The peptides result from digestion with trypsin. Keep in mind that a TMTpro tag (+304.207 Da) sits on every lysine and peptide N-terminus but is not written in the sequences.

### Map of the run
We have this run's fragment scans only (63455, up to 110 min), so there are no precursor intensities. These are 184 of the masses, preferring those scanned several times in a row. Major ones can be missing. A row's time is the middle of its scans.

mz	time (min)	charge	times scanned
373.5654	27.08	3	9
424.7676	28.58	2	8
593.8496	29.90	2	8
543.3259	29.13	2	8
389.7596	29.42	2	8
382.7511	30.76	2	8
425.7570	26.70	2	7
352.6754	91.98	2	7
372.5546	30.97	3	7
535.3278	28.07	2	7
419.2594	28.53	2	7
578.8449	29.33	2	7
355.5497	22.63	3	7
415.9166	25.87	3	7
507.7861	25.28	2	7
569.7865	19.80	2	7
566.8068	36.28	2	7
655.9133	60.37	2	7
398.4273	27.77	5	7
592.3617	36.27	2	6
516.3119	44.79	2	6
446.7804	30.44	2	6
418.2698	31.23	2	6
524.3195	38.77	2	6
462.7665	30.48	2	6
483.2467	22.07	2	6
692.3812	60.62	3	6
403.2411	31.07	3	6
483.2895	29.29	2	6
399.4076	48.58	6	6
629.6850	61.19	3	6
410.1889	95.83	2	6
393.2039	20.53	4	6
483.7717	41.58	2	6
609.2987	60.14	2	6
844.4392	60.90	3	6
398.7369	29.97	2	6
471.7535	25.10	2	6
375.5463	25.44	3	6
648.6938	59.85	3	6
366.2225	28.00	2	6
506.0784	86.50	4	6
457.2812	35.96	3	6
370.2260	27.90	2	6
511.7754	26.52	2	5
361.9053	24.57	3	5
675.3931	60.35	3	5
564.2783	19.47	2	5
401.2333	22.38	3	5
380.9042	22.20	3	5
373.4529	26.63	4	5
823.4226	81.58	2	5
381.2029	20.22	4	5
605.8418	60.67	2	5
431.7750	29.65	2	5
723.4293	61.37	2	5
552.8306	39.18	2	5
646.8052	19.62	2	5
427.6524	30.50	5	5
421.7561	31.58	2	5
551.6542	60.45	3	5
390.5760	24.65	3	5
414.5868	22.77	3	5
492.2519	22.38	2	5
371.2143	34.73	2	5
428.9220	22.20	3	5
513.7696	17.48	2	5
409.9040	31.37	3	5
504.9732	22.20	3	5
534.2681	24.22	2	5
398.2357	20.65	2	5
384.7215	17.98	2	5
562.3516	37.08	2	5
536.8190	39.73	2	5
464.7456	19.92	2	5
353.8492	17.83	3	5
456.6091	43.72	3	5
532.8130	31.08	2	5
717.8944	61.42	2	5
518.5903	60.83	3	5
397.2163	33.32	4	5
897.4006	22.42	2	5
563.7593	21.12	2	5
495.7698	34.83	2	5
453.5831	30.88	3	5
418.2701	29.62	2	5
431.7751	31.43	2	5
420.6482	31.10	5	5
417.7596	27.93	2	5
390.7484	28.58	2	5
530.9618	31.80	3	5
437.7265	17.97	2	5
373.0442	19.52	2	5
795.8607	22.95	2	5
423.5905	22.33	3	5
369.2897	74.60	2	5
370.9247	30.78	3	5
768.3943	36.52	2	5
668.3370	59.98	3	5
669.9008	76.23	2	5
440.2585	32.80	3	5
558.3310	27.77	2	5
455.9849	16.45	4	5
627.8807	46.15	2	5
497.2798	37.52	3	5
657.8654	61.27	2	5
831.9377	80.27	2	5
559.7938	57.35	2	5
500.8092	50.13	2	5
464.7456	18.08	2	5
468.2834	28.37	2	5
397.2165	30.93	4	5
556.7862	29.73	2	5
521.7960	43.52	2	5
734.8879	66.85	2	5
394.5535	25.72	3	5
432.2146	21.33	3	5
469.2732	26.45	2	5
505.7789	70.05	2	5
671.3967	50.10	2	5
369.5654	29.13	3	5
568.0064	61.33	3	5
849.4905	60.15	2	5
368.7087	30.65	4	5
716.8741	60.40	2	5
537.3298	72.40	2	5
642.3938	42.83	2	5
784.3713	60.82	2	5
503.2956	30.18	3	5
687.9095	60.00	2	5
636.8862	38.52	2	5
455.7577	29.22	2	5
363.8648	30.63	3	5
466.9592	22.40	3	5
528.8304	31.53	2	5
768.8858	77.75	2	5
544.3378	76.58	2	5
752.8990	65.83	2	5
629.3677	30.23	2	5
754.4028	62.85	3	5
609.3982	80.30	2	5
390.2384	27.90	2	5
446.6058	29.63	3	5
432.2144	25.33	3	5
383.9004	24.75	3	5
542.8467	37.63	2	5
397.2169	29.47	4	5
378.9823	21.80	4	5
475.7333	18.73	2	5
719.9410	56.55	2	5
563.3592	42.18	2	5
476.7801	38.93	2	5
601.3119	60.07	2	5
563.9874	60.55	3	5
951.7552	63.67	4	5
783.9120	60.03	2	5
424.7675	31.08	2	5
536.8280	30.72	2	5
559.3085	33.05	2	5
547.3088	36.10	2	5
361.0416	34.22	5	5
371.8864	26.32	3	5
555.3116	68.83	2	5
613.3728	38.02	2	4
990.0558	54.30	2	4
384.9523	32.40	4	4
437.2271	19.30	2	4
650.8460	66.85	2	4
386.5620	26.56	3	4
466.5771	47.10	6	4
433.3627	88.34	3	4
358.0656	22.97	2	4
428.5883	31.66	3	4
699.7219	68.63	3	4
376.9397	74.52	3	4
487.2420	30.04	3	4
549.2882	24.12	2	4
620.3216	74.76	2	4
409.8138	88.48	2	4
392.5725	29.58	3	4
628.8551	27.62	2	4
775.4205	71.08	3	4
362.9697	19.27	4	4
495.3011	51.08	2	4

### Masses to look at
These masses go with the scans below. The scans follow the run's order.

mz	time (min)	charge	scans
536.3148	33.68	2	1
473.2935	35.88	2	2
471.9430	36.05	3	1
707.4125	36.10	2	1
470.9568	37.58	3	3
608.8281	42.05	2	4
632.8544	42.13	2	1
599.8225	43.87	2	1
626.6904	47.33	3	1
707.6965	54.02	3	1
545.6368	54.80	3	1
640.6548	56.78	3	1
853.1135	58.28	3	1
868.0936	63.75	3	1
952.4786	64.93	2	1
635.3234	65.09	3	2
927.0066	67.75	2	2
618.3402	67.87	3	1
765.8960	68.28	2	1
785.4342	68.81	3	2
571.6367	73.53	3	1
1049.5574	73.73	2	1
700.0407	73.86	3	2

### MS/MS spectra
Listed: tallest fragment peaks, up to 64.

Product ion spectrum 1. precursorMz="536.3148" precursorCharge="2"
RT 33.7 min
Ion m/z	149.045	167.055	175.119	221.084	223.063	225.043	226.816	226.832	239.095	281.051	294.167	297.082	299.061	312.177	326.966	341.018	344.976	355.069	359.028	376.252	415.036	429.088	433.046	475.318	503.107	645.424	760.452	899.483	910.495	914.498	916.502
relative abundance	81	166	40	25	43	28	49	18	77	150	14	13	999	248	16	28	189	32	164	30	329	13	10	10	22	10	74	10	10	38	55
Peak labels: 175.119 [y1] | 312.177 [y2] | 376.252 [b1] | 475.318 [b2] | 645.424 [b4] | 760.452 [b5] | 294.167 [y2-H2O]
Candidate peptides:
* AVGLDHR	90%

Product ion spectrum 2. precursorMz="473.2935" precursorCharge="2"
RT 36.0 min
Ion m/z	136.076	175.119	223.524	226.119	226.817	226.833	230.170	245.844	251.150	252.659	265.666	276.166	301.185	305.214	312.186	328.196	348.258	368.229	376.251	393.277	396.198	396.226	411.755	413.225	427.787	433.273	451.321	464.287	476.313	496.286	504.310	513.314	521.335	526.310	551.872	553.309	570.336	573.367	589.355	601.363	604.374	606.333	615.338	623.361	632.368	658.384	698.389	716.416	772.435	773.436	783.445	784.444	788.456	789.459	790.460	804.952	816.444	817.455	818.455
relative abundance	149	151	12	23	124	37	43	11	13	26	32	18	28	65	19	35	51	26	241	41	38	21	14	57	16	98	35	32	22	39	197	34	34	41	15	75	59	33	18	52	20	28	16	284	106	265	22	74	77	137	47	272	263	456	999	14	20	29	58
Peak labels: 175.119 [y1] | 513.314 [y5] | 570.336 [y6] | 376.251 [b1] | 433.273 [b2] | 601.363 [b4] | 658.384 [b5] | 328.196 [y3-NH3] | 496.286 [y5-NH3] | 553.309 [y6-NH3] | 348.258 [a1] | 573.367 [a4] | 464.287 [parent-H2O^2] | 226.119 [int GPA] | 305.214 [intact tag]
Candidate peptides:
* AGPAGIR	70%
Further peaks fit a co-eluting peptide: AQQYPLHTR/3 at m/z 473.27, with 276.166 [y2] | 413.225 [y3] | 504.310 [b2] | 526.310 [y4] | 623.361 [y5] | 632.368 [b3]

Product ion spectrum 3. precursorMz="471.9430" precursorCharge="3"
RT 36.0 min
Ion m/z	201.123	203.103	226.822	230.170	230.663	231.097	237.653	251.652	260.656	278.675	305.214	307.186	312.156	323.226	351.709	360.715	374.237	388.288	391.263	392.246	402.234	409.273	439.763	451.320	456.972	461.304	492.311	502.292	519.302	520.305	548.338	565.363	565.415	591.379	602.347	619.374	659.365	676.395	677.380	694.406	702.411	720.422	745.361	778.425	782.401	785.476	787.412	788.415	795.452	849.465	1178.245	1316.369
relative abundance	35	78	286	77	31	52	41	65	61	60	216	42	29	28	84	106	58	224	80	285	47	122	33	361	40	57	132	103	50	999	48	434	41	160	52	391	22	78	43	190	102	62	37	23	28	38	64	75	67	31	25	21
Peak labels: 451.320 [y1] | 565.363 [y2] | 694.406 [y3] | 795.452 [y4] | 392.246 [b1] | 520.305 [b2] | 619.374 [b3] | 720.422 [b4] | 849.465 [b5] | 548.338 [y2-NH3] | 676.395 [y3-H2O] | 677.380 [y3-NH3] | 778.425 [y4-NH3] | 502.292 [b2-H2O] | 602.347 [b3-NH3] | 702.411 [b4-H2O] | 492.311 [a2] | 591.379 [a3] | 201.123 [int VT] | 203.103 [int TE-CO] | 231.097 [int TE] | 305.214 [intact tag]
Candidate peptides:
* SQVTENK	99%

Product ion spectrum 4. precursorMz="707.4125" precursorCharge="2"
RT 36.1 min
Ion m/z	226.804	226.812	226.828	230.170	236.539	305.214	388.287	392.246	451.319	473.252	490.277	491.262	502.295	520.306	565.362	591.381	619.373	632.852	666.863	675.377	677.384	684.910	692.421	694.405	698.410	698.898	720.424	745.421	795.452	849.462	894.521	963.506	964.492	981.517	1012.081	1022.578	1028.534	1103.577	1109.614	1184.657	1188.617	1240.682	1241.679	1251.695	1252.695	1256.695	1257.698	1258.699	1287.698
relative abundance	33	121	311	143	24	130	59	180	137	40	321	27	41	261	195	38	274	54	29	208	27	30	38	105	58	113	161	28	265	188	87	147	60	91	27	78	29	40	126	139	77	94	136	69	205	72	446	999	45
Same neutral mass as scan 3, in a different charge state and at about the same time. Recurring here: scan 3's b2, b3, b4, b5, y1, y2, y3 and y4.
Peak labels: 451.319 [y1] | 565.362 [y2] | 694.405 [y3] | 795.452 [y4] | 894.521 [y5] | 1022.578 [y6] | 392.246 [b1] | 520.306 [b2] | 619.373 [b3] | 720.424 [b4] | 849.462 [b5] | 963.506 [b6] | 677.384 [y3-NH3] | 502.295 [b2-H2O] | 591.381 [a3] | 692.421 [a4] | 698.410 [parent-H2O^2] | 698.898 [parent-NH3^2] | 305.214 [intact tag]
Candidate peptides:
* SQVTENK	99%

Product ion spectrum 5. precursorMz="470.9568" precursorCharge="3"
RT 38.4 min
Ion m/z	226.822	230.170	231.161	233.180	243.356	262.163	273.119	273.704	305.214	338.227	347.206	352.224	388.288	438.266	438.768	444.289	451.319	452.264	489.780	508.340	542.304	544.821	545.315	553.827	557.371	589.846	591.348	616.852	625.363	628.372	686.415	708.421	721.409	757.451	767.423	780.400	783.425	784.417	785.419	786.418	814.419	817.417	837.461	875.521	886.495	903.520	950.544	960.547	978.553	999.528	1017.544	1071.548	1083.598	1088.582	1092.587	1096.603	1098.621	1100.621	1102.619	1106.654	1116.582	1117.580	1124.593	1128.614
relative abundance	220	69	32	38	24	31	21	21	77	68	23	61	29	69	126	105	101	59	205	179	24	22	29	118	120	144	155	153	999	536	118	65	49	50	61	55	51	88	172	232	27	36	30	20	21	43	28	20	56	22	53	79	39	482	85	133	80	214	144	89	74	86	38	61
Peak labels: 451.319 [y1] | 508.340 [y2] | 708.421 [y4] | 837.461 [y5] | 950.544 [y6] | 231.161 [b1^2] | 352.224 [b3^2] | 903.520 [b5] | 452.264 [b5^2] | 960.547 [b6] | 557.371 [b2-NH3] | 686.415 [b3-NH3] | 757.451 [b4-NH3] | 886.495 [b5-NH3] | 875.521 [a5] | 305.214 [intact tag]
Candidate peptides:
* RLEAEGK	90%

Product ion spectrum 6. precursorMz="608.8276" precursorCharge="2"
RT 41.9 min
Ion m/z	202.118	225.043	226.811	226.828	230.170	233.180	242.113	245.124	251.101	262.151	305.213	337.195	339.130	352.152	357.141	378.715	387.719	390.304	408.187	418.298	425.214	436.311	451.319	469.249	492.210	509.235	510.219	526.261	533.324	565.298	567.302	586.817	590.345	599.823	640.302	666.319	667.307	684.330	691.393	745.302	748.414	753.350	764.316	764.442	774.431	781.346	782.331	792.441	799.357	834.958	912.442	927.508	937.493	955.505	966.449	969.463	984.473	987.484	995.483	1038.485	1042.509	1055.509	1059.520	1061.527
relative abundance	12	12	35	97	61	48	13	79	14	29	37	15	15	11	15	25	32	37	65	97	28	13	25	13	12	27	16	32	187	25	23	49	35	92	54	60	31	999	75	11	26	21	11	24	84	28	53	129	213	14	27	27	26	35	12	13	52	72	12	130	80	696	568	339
Peak labels: 262.151 [y2] | 425.214 [y3] | 526.261 [y4] | 684.330 [y6] | 799.357 [y7] | 418.298 [b1] | 533.324 [b2] | 590.345 [b3] | 691.393 [b4] | 792.441 [b5] | 955.505 [b6] | 245.124 [y2-NH3] | 408.187 [y3-NH3] | 509.235 [y4-NH3] | 666.319 [y6-H2O] | 667.307 [y6-NH3] | 781.346 [y7-H2O] | 782.331 [y7-NH3] | 774.431 [b5-H2O] | 937.493 [b6-H2O] | 390.304 [a1] | 764.442 [a5] | 927.508 [a6] | 599.823 [parent-H2O^2] | 251.101 [int YS] | 352.152 [int TYS] | 305.213 [intact tag]
Candidate peptides:
* LN(deam)GTTYSR	99%

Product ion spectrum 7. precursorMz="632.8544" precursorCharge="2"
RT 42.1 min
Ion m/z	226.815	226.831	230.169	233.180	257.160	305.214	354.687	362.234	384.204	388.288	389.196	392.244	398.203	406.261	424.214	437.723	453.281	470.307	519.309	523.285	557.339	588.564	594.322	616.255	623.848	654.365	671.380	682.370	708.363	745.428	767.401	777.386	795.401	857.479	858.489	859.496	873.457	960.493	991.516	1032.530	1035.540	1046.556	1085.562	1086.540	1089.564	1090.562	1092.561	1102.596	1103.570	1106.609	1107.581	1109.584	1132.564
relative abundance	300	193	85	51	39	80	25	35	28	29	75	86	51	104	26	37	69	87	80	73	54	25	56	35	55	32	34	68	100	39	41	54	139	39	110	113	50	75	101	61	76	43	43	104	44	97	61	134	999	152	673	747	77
Peak labels: 470.307 [y4] | 557.339 [y5] | 671.380 [y6] | 873.457 [y8] | 392.244 [b1] | 523.285 [b2] | 594.322 [b3] | 708.363 [b4] | 795.401 [b5] | 991.516 [b7] | 257.160 [y2-NH3] | 453.281 [y4-NH3] | 777.386 [b5-H2O] | 767.401 [a5] | 623.848 [parent-H2O^2] | 305.214 [intact tag]
Candidate peptides:
* SMANSPVVR	99%

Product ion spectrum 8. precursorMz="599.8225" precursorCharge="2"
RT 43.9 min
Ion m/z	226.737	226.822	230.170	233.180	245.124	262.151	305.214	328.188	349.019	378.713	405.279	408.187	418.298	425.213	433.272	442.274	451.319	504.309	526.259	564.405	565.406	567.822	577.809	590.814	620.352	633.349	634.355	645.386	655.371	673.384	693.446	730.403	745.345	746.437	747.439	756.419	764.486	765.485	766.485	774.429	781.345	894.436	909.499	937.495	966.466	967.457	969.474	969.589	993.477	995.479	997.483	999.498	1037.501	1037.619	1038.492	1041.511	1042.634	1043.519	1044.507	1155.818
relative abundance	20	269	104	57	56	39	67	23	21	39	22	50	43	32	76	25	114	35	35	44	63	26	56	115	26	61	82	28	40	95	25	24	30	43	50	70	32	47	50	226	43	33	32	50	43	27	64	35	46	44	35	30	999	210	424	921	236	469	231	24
Peak labels: 262.151 [y2] | 425.213 [y3] | 526.259 [y4] | 781.345 [y7] | 418.298 [b1] | 673.384 [b4] | 774.429 [b5] | 937.495 [b6] | 245.124 [y2-NH3] | 408.187 [y3-NH3] | 655.371 [b4-H2O] | 756.419 [b5-H2O] | 645.386 [a4] | 746.437 [a5] | 909.499 [a6] | 590.814 [parent-H2O^2] | 305.214 [intact tag]
Candidate peptides:
* LN(-nh3)GTTYSR	40%

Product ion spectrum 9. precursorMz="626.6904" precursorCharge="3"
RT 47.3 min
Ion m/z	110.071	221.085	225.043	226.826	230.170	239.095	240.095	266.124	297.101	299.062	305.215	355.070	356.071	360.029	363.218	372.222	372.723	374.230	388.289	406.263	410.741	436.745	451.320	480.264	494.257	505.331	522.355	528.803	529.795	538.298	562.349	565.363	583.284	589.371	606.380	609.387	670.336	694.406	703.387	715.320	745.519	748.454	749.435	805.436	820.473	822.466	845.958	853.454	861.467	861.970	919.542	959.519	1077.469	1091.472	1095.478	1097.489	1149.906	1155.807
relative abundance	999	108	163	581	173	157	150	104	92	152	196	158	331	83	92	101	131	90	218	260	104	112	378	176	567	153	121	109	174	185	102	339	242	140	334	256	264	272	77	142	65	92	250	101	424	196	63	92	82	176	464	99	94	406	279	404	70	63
Peak labels: 451.320 [y1] | 565.363 [y3] | 694.406 [y4] | 822.466 [y5] | 959.519 [y6] | 480.264 [y6^2] | 529.795 [y7^2] | 406.263 [b1] | 749.435 [b4] | 820.473 [b5] | 919.542 [b6] | 528.803 [b7^2] | 805.436 [y5-NH3] | 110.071 [H immonium] | 305.215 [intact tag]
Candidate peptides:
* TITEAVHQEGGK	99%

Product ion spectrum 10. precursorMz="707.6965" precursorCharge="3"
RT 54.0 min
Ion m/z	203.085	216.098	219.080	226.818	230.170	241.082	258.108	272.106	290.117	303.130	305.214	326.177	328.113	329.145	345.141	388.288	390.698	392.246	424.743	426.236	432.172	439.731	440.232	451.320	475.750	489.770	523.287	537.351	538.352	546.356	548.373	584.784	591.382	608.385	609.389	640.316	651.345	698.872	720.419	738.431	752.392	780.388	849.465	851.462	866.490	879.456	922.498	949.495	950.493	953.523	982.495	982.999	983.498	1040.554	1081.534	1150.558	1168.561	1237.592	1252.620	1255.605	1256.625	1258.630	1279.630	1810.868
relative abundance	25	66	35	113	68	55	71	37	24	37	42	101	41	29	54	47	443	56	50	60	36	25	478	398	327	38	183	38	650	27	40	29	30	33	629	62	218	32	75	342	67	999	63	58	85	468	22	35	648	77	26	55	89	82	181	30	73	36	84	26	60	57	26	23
Peak labels: 451.320 [y1] | 538.352 [y2] | 609.389 [y3] | 738.431 [y4] | 866.490 [y5] | 953.523 [y6] | 1040.554 [y7] | 392.246 [b1] | 523.287 [b2] | 651.345 [b3] | 780.388 [b4] | 879.456 [b5] | 950.493 [b6] | 1081.534 [b7] | 1168.561 [b8] | 1255.605 [b9] | 591.382 [y3-H2O] | 720.419 [y4-H2O] | 849.465 [y5-NH3] | 424.743 [y5-H2O^2] | 1150.558 [b8-H2O] | 1237.592 [b9-H2O] | 752.392 [a4] | 851.462 [a5] | 922.498 [a6] | 203.085 [int AM] | 216.098 [int SQ] | 219.080 [int MS] | 258.108 [int QE] | 272.106 [int AMS-H2O] | 290.117 [int AMS] | 303.130 [int SSQ] | 329.145 [int QEA] | 345.141 [int SQE] | 432.172 [int SSQE] | 305.214 [intact tag]
Candidate peptides:
* SMQEVAMSSQEASK	99%

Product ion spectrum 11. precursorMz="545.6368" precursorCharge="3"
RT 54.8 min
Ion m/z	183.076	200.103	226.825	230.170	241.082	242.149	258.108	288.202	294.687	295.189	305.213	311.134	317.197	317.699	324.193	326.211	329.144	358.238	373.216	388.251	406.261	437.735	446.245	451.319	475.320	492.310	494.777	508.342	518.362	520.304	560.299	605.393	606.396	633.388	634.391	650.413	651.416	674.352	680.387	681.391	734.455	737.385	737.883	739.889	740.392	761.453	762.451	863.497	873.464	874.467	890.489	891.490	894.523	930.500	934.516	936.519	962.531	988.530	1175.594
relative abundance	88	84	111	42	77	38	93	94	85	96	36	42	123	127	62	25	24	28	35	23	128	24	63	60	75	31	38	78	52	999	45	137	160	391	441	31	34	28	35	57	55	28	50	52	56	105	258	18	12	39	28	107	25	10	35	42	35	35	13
Peak labels: 288.202 [y2] | 324.193 [b3^2] | 494.777 [b6^2] | 560.299 [b7^2] | 674.352 [b9^2] | 305.213 [intact tag]
Candidate peptides:
* RADNLNMVELR	90%

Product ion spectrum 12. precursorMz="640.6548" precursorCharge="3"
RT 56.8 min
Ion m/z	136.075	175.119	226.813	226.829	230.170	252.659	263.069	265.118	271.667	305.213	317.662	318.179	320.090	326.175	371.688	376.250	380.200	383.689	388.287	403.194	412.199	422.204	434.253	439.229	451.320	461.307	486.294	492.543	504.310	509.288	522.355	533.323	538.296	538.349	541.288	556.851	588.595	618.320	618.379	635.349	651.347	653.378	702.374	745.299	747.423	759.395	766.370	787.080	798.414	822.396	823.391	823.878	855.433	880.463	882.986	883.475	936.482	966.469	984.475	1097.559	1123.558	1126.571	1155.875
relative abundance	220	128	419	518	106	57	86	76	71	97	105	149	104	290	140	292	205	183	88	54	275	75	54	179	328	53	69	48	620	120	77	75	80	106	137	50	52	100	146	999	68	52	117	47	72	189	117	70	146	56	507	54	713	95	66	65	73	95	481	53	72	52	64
Peak labels: 175.119 [y1] | 439.229 [y3] | 538.296 [y4] | 635.349 [y5] | 318.179 [y5^2] | 798.414 [y6] | 855.433 [y7] | 984.475 [y8] | 1097.559 [y9] | 376.250 [b1] | 504.310 [b2] | 651.347 [b3] | 766.370 [b4] | 823.391 [b5] | 936.482 [b6] | 422.204 [y3-NH3] | 618.320 [y5-NH3] | 966.469 [y8-H2O] | 486.294 [b2-H2O] | 702.374 [b4-CH4SO] | 759.395 [b5-CH4SO] | 263.069 [int M(ox)D] | 265.118 [int YT] | 320.090 [int M(ox)DG] | 136.075 [Y immonium] | 305.213 [intact tag]
Candidate peptides:
* AQM(ox)DGLEGYPVYTR	99%

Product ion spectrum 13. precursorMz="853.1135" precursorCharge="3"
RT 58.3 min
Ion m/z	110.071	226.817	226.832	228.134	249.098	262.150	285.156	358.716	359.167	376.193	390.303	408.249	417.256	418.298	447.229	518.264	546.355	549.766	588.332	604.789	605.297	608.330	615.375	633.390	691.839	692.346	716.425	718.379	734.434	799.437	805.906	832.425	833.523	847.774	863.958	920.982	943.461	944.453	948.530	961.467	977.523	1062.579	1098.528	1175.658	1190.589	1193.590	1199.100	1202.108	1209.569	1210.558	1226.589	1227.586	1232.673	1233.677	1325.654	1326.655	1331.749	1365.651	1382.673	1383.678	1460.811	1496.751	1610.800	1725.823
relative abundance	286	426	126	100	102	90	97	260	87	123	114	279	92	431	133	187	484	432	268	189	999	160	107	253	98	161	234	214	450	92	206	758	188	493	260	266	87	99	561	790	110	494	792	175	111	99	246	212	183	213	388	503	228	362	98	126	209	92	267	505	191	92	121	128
Peak labels: 262.150 [y2] | 376.193 [y3] | 447.229 [y4] | 518.264 [y5] | 605.297 [y6] | 718.379 [y7] | 832.425 [y8] | 961.467 [y9] | 1098.528 [y10] | 549.766 [y10^2] | 1226.589 [y11] | 1325.654 [y12] | 1382.673 [y13] | 691.839 [y13^2] | 418.298 [b1] | 546.355 [b2] | 633.390 [b3] | 734.434 [b4] | 948.530 [b6] | 1062.579 [b7] | 1175.658 [b8] | 1232.673 [b9] | 1331.749 [b10] | 359.167 [y3-NH3] | 943.461 [y9-H2O] | 1209.569 [y11-NH3] | 604.789 [y11-H2O^2] | 1365.651 [y13-NH3] | 615.375 [b3-H2O] | 716.425 [b4-H2O] | 390.303 [a1] | 228.134 [int NL] | 285.156 [int NLG] | 110.071 [H immonium] | 692.346 [y13^2 M+1] | 1227.586 [y11 M+1] | 1326.655 [y12 M+1]
Candidate peptides:
* LQSTVDNLGVQHENISAANSR	99%

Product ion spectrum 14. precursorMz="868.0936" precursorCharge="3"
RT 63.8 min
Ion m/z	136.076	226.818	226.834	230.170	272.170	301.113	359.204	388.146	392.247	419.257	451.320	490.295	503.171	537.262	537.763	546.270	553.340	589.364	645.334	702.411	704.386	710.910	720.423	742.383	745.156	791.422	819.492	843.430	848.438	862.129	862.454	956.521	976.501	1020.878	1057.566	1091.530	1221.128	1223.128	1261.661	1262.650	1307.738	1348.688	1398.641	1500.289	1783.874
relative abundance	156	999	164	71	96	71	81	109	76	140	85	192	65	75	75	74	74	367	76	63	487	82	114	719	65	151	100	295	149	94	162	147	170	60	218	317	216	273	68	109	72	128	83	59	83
Peak labels: 272.170 [y2] | 359.204 [y3] | 645.334 [y6] | 742.383 [y7] | 843.430 [y8] | 956.521 [y9] | 1057.566 [y10] | 1261.661 [y12] | 1348.688 [y13] | 419.257 [b1] | 490.295 [b2] | 589.364 [b3] | 704.386 [b4] | 791.422 [b5] | 848.438 [b6] | 976.501 [b7] | 1091.530 [b8] | 1398.641 [b11] | 301.113 [int GQD] | 388.146 [int DSGQ] | 136.076 [Y immonium]
Candidate peptides:
* NAVDSGQDYSGFTLTPSAQSPR	99%

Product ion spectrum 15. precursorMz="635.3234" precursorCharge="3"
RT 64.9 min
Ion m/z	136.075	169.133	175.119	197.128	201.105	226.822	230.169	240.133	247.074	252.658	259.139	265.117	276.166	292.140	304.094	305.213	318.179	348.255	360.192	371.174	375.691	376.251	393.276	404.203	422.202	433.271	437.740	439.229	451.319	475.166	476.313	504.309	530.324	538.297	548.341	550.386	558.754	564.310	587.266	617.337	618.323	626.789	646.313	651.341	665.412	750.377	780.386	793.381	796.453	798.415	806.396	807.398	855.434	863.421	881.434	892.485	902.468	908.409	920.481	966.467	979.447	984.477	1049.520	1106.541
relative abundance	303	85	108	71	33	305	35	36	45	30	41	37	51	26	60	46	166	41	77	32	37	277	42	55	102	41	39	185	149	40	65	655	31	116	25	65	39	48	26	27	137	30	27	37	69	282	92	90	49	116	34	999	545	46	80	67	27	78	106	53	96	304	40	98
Compared with scan 12, this peptide measures about 15.99 Da lighter. Shared peaks include scan 12's b2, y1, y3, y4, y5^2, y6, y7 and y8. Moved by the same mass: scan 12's b4 to 750.377, b5 to 807.398, b6 to 920.481.
Peak labels: 175.119 [y1] | 276.166 [y2] | 439.229 [y3] | 538.297 [y4] | 318.179 [y5^2] | 798.415 [y6] | 855.434 [y7] | 984.477 [y8] | 376.251 [b1] | 504.309 [b2] | 750.377 [b4] | 807.398 [b5] | 920.481 [b6] | 1049.520 [b7] | 1106.541 [b8] | 259.139 [y2-NH3] | 422.202 [y3-NH3] | 966.467 [y8-H2O] | 626.789 [y11-NH3^2] | 617.337 [b3-H2O] | 618.323 [b3-NH3] | 902.468 [b6-H2O] | 348.255 [a1] | 476.313 [a2] | 892.485 [a6] | 169.133 [int PV-CO] | 197.128 [int PV] | 247.074 [int MD] | 265.117 [int YT] | 304.094 [int MDG] | 360.192 [int YPV] | 136.075 [Y immonium] | 305.213 [intact tag]
Candidate peptides:
* AQMDGLEGYPVYTR	99%

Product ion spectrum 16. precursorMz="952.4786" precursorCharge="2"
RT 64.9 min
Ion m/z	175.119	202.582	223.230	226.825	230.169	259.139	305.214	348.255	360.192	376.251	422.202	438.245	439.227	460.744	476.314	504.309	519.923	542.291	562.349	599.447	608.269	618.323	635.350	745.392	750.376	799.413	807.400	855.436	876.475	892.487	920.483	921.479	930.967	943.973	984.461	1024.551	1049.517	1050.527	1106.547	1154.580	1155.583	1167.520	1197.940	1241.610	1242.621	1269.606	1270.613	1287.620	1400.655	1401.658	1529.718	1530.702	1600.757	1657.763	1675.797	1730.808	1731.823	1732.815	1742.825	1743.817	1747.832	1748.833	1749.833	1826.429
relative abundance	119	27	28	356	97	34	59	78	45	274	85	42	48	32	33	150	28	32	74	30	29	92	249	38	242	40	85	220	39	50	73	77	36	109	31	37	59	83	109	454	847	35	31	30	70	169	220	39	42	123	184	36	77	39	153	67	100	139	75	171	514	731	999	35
The same neutral mass as scan 15, in a different charge state and at about the same time. Shared peaks include scan 15's b4, b5, b6, b7, b8, y1, y3 and y7.
Peak labels: 175.119 [y1] | 439.227 [y3] | 855.436 [y7] | 1154.580 [y10] | 1400.655 [y12] | 376.251 [b1] | 504.309 [b2] | 635.350 [b3] | 750.376 [b4] | 807.400 [b5] | 920.483 [b6] | 1049.517 [b7] | 1106.547 [b8] | 1269.606 [b9] | 259.139 [y2-NH3] | 422.202 [y3-NH3] | 618.323 [b3-NH3] | 348.255 [a1] | 476.314 [a2] | 892.487 [a6] | 1241.610 [a9] | 943.973 [parent-NH3^2] | 360.192 [int YPV] | 305.214 [intact tag] | 921.479 [b6 M+1] | 1270.613 [b9 M+1]
Candidate peptides:
* AQMDGLEGYPVYTR	99%

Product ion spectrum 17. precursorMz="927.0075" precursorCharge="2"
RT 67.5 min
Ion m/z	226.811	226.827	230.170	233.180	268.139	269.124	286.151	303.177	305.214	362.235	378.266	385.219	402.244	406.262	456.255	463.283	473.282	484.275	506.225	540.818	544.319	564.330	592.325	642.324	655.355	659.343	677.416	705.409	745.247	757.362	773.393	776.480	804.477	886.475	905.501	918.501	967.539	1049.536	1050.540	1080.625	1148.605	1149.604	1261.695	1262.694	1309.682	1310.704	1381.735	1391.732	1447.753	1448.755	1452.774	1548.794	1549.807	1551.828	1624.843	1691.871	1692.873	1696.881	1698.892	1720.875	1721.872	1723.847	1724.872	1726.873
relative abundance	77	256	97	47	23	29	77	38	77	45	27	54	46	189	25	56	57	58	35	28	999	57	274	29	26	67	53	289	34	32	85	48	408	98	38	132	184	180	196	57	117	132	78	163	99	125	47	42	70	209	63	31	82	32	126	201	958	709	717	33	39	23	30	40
Peak labels: 303.177 [y2] | 402.244 [y3] | 473.282 [y4] | 544.319 [y5] | 659.343 [y6] | 773.393 [y7] | 886.475 [y8] | 1049.536 [y9] | 1148.605 [y10] | 1261.695 [y11] | 1447.753 [y13] | 406.262 [b1] | 463.283 [b2] | 592.325 [b3] | 705.409 [b4] | 804.477 [b5] | 967.539 [b6] | 1080.625 [b7] | 1309.682 [b9] | 286.151 [y2-NH3] | 385.219 [y3-NH3] | 456.255 [y4-NH3] | 642.324 [y6-NH3] | 378.266 [a1] | 564.330 [a3] | 677.416 [a4] | 776.480 [a5] | 918.501 [parent-NH3^2] | 506.225 [int YLND] | 305.214 [intact tag] | 1050.540 [y9 M+1] | 1149.604 [y10 M+1]
Candidate peptides:
* TGELVYLNDAAVQR	99%

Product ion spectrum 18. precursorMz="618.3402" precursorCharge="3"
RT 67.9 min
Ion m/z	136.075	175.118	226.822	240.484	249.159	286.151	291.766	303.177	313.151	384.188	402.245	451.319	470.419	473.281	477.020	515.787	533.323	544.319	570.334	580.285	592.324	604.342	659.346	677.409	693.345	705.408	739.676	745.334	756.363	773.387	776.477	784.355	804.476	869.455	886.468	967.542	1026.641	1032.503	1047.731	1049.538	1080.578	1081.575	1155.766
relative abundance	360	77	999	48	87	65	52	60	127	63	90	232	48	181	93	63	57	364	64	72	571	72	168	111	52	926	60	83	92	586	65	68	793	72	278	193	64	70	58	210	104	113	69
The same neutral mass as scan 17, at another charge and at about the same time. Shared peaks include that scan's y2, y3, y4, y5, y6, y7, y8 and y9.
Peak labels: 175.118 [y1] | 303.177 [y2] | 402.245 [y3] | 473.281 [y4] | 544.319 [y5] | 659.346 [y6] | 773.387 [y7] | 886.468 [y8] | 1049.538 [y9] | 592.324 [b3] | 705.408 [b4] | 804.476 [b5] | 967.542 [b6] | 286.151 [y2-NH3] | 756.363 [y7-NH3] | 1032.503 [y9-NH3] | 677.409 [a4] | 776.477 [a5] | 136.075 [Y immonium]
Candidate peptides:
* TGELVYLNDAAVQR	99%

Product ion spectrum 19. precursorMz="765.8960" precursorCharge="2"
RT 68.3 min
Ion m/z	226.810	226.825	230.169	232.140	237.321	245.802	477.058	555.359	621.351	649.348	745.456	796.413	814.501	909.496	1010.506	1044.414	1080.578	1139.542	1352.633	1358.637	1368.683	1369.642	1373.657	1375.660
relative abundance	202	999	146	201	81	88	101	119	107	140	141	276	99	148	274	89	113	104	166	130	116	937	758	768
Peak labels: 1010.506 [y9] | 1139.542 [y10] | 649.348 [b4] | 796.413 [b5] | 909.496 [b6] | 1080.578 [b8] | 621.351 [a4]
Candidate peptides:
* SEGAFLGNFER	95%

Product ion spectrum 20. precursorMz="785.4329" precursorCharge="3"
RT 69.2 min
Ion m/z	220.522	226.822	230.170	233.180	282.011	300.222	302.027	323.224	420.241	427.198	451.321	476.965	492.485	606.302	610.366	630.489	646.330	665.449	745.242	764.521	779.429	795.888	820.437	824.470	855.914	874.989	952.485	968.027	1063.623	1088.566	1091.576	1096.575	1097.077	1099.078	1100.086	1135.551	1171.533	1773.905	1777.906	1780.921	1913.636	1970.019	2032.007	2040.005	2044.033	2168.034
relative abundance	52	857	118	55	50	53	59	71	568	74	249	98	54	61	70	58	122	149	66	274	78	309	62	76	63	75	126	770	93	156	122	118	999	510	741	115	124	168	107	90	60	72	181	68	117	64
Peak labels: 451.321 [y1] | 665.449 [y3] | 764.521 [y4] | 1063.623 [y7] | 610.366 [y8^2] | 824.470 [y11^2] | 874.989 [y12^2] | 968.027 [y14^2] | 420.241 [b1] | 606.302 [b3] | 820.437 [b5] | 1135.551 [b7] | 646.330 [b8^2] | 795.888 [b11^2] | 952.485 [b14^2] | 779.429 [parent-H2O^3]
Candidate peptides:
* N(deam)GETLWERPSDVTIK	99%

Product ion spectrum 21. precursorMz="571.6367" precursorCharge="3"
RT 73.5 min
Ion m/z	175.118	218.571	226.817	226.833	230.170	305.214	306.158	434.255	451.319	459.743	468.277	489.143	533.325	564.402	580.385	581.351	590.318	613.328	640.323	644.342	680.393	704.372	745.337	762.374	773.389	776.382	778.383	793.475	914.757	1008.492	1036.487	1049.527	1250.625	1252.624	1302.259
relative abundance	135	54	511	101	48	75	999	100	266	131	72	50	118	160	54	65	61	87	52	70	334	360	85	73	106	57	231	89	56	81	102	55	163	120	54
Peak labels: 175.118 [y1] | 306.158 [y2] | 762.374 [y6] | 459.743 [y7^2] | 640.323 [y10^2] | 434.255 [b1] | 533.325 [b2] | 680.393 [b3] | 590.318 [b7^2] | 704.372 [b9^2] | 1049.527 [b6-NH3] | 305.214 [intact tag]
Candidate peptides:
* EVFDRDLLDMR	99%

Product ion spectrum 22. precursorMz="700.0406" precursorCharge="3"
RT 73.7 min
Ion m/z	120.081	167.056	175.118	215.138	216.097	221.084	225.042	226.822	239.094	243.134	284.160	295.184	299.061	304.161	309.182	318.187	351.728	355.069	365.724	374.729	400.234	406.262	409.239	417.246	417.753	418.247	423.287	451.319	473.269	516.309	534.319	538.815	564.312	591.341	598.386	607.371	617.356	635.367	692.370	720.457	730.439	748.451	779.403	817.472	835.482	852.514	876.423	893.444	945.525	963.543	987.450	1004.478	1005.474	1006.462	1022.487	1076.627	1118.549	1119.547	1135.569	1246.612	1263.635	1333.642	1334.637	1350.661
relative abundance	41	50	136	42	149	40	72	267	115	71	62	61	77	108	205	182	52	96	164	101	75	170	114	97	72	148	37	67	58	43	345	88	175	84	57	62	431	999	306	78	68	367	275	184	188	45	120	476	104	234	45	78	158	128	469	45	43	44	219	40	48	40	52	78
Peak labels: 175.118 [y1] | 304.161 [y2] | 417.246 [y3] | 564.312 [y4] | 692.370 [y6] | 779.403 [y7] | 893.444 [y8] | 1022.487 [y9] | 1135.569 [y10] | 1263.635 [y11] | 1350.661 [y12] | 406.262 [b1] | 534.319 [b2] | 635.367 [b3] | 748.451 [b4] | 835.482 [b5] | 963.543 [b6] | 1076.627 [b7] | 876.423 [y8-NH3] | 1004.478 [y9-H2O] | 1118.549 [y10-NH3] | 1246.612 [y11-NH3] | 1333.642 [y12-NH3] | 516.309 [b2-H2O] | 617.356 [b3-H2O] | 730.439 [b4-H2O] | 817.472 [b5-H2O] | 945.525 [b6-H2O] | 607.371 [a3] | 720.457 [a4] | 215.138 [int TL] | 216.097 [int SQ] | 243.134 [int LE] | 120.081 [F immonium] | 1119.547 [y10-NH3 M+1] | 1334.637 [y12-NH3 M+1]
Candidate peptides:
* TQTLSQLENSGAFIER	99%

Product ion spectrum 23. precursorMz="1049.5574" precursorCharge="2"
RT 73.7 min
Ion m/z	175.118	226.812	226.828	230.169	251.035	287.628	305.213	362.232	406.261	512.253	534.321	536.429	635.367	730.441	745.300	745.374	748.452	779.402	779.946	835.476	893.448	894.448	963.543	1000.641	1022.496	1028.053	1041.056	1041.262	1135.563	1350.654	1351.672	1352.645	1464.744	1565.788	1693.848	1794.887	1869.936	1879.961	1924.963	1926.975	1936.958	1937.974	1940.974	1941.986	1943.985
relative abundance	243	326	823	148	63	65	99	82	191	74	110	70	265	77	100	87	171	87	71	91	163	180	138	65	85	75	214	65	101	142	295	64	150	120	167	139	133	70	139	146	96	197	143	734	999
Same neutral mass as scan 22, in a different charge state and at about the same time. Recurring here: scan 22's b5, b6, y1, y7, y8, y9, y10 and y12.
Peak labels: 175.118 [y1] | 779.402 [y7] | 893.448 [y8] | 1022.496 [y9] | 1135.563 [y10] | 1350.654 [y12] | 406.261 [b1] | 534.321 [b2] | 635.367 [b3] | 748.452 [b4] | 835.476 [b5] | 963.543 [b6] | 730.441 [b4-H2O] | 1041.056 [parent-NH3^2] | 305.213 [intact tag] | 894.448 [y8 M+1]
Candidate peptides:
* TQTLSQLENSGAFIER	99%

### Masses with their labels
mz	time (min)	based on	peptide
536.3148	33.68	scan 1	AVGLDHR
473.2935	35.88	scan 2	AGPAGIR (uncertain)
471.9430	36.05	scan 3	SQVTENK
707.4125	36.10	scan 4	SQVTENK
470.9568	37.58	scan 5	RLEAEGK
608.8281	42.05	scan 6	LN(deam)GTTYSR
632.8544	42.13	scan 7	SMANSPVVR
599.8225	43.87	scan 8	LN(-nh3)GTTYSR (only a guess)
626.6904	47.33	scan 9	TITEAVHQEGGK
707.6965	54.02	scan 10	SMQEVAMSSQEASK
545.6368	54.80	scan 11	RADNLNMVELR
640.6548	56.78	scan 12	AQM(ox)DGLEGYPVYTR
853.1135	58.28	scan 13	LQSTVDNLGVQHENISAANSR
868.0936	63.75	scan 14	NAVDSGQDYSGFTLTPSAQSPR
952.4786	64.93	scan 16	AQMDGLEGYPVYTR
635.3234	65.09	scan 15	AQMDGLEGYPVYTR
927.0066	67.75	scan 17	TGELVYLNDAAVQR
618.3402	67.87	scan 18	TGELVYLNDAAVQR
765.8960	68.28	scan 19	SEGAFLGNFER
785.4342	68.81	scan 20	N(deam)GETLWERPSDVTIK
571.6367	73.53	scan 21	EVFDRDLLDMR
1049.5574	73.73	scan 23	TQTLSQLENSGAFIER
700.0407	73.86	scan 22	TQTLSQLENSGAFIER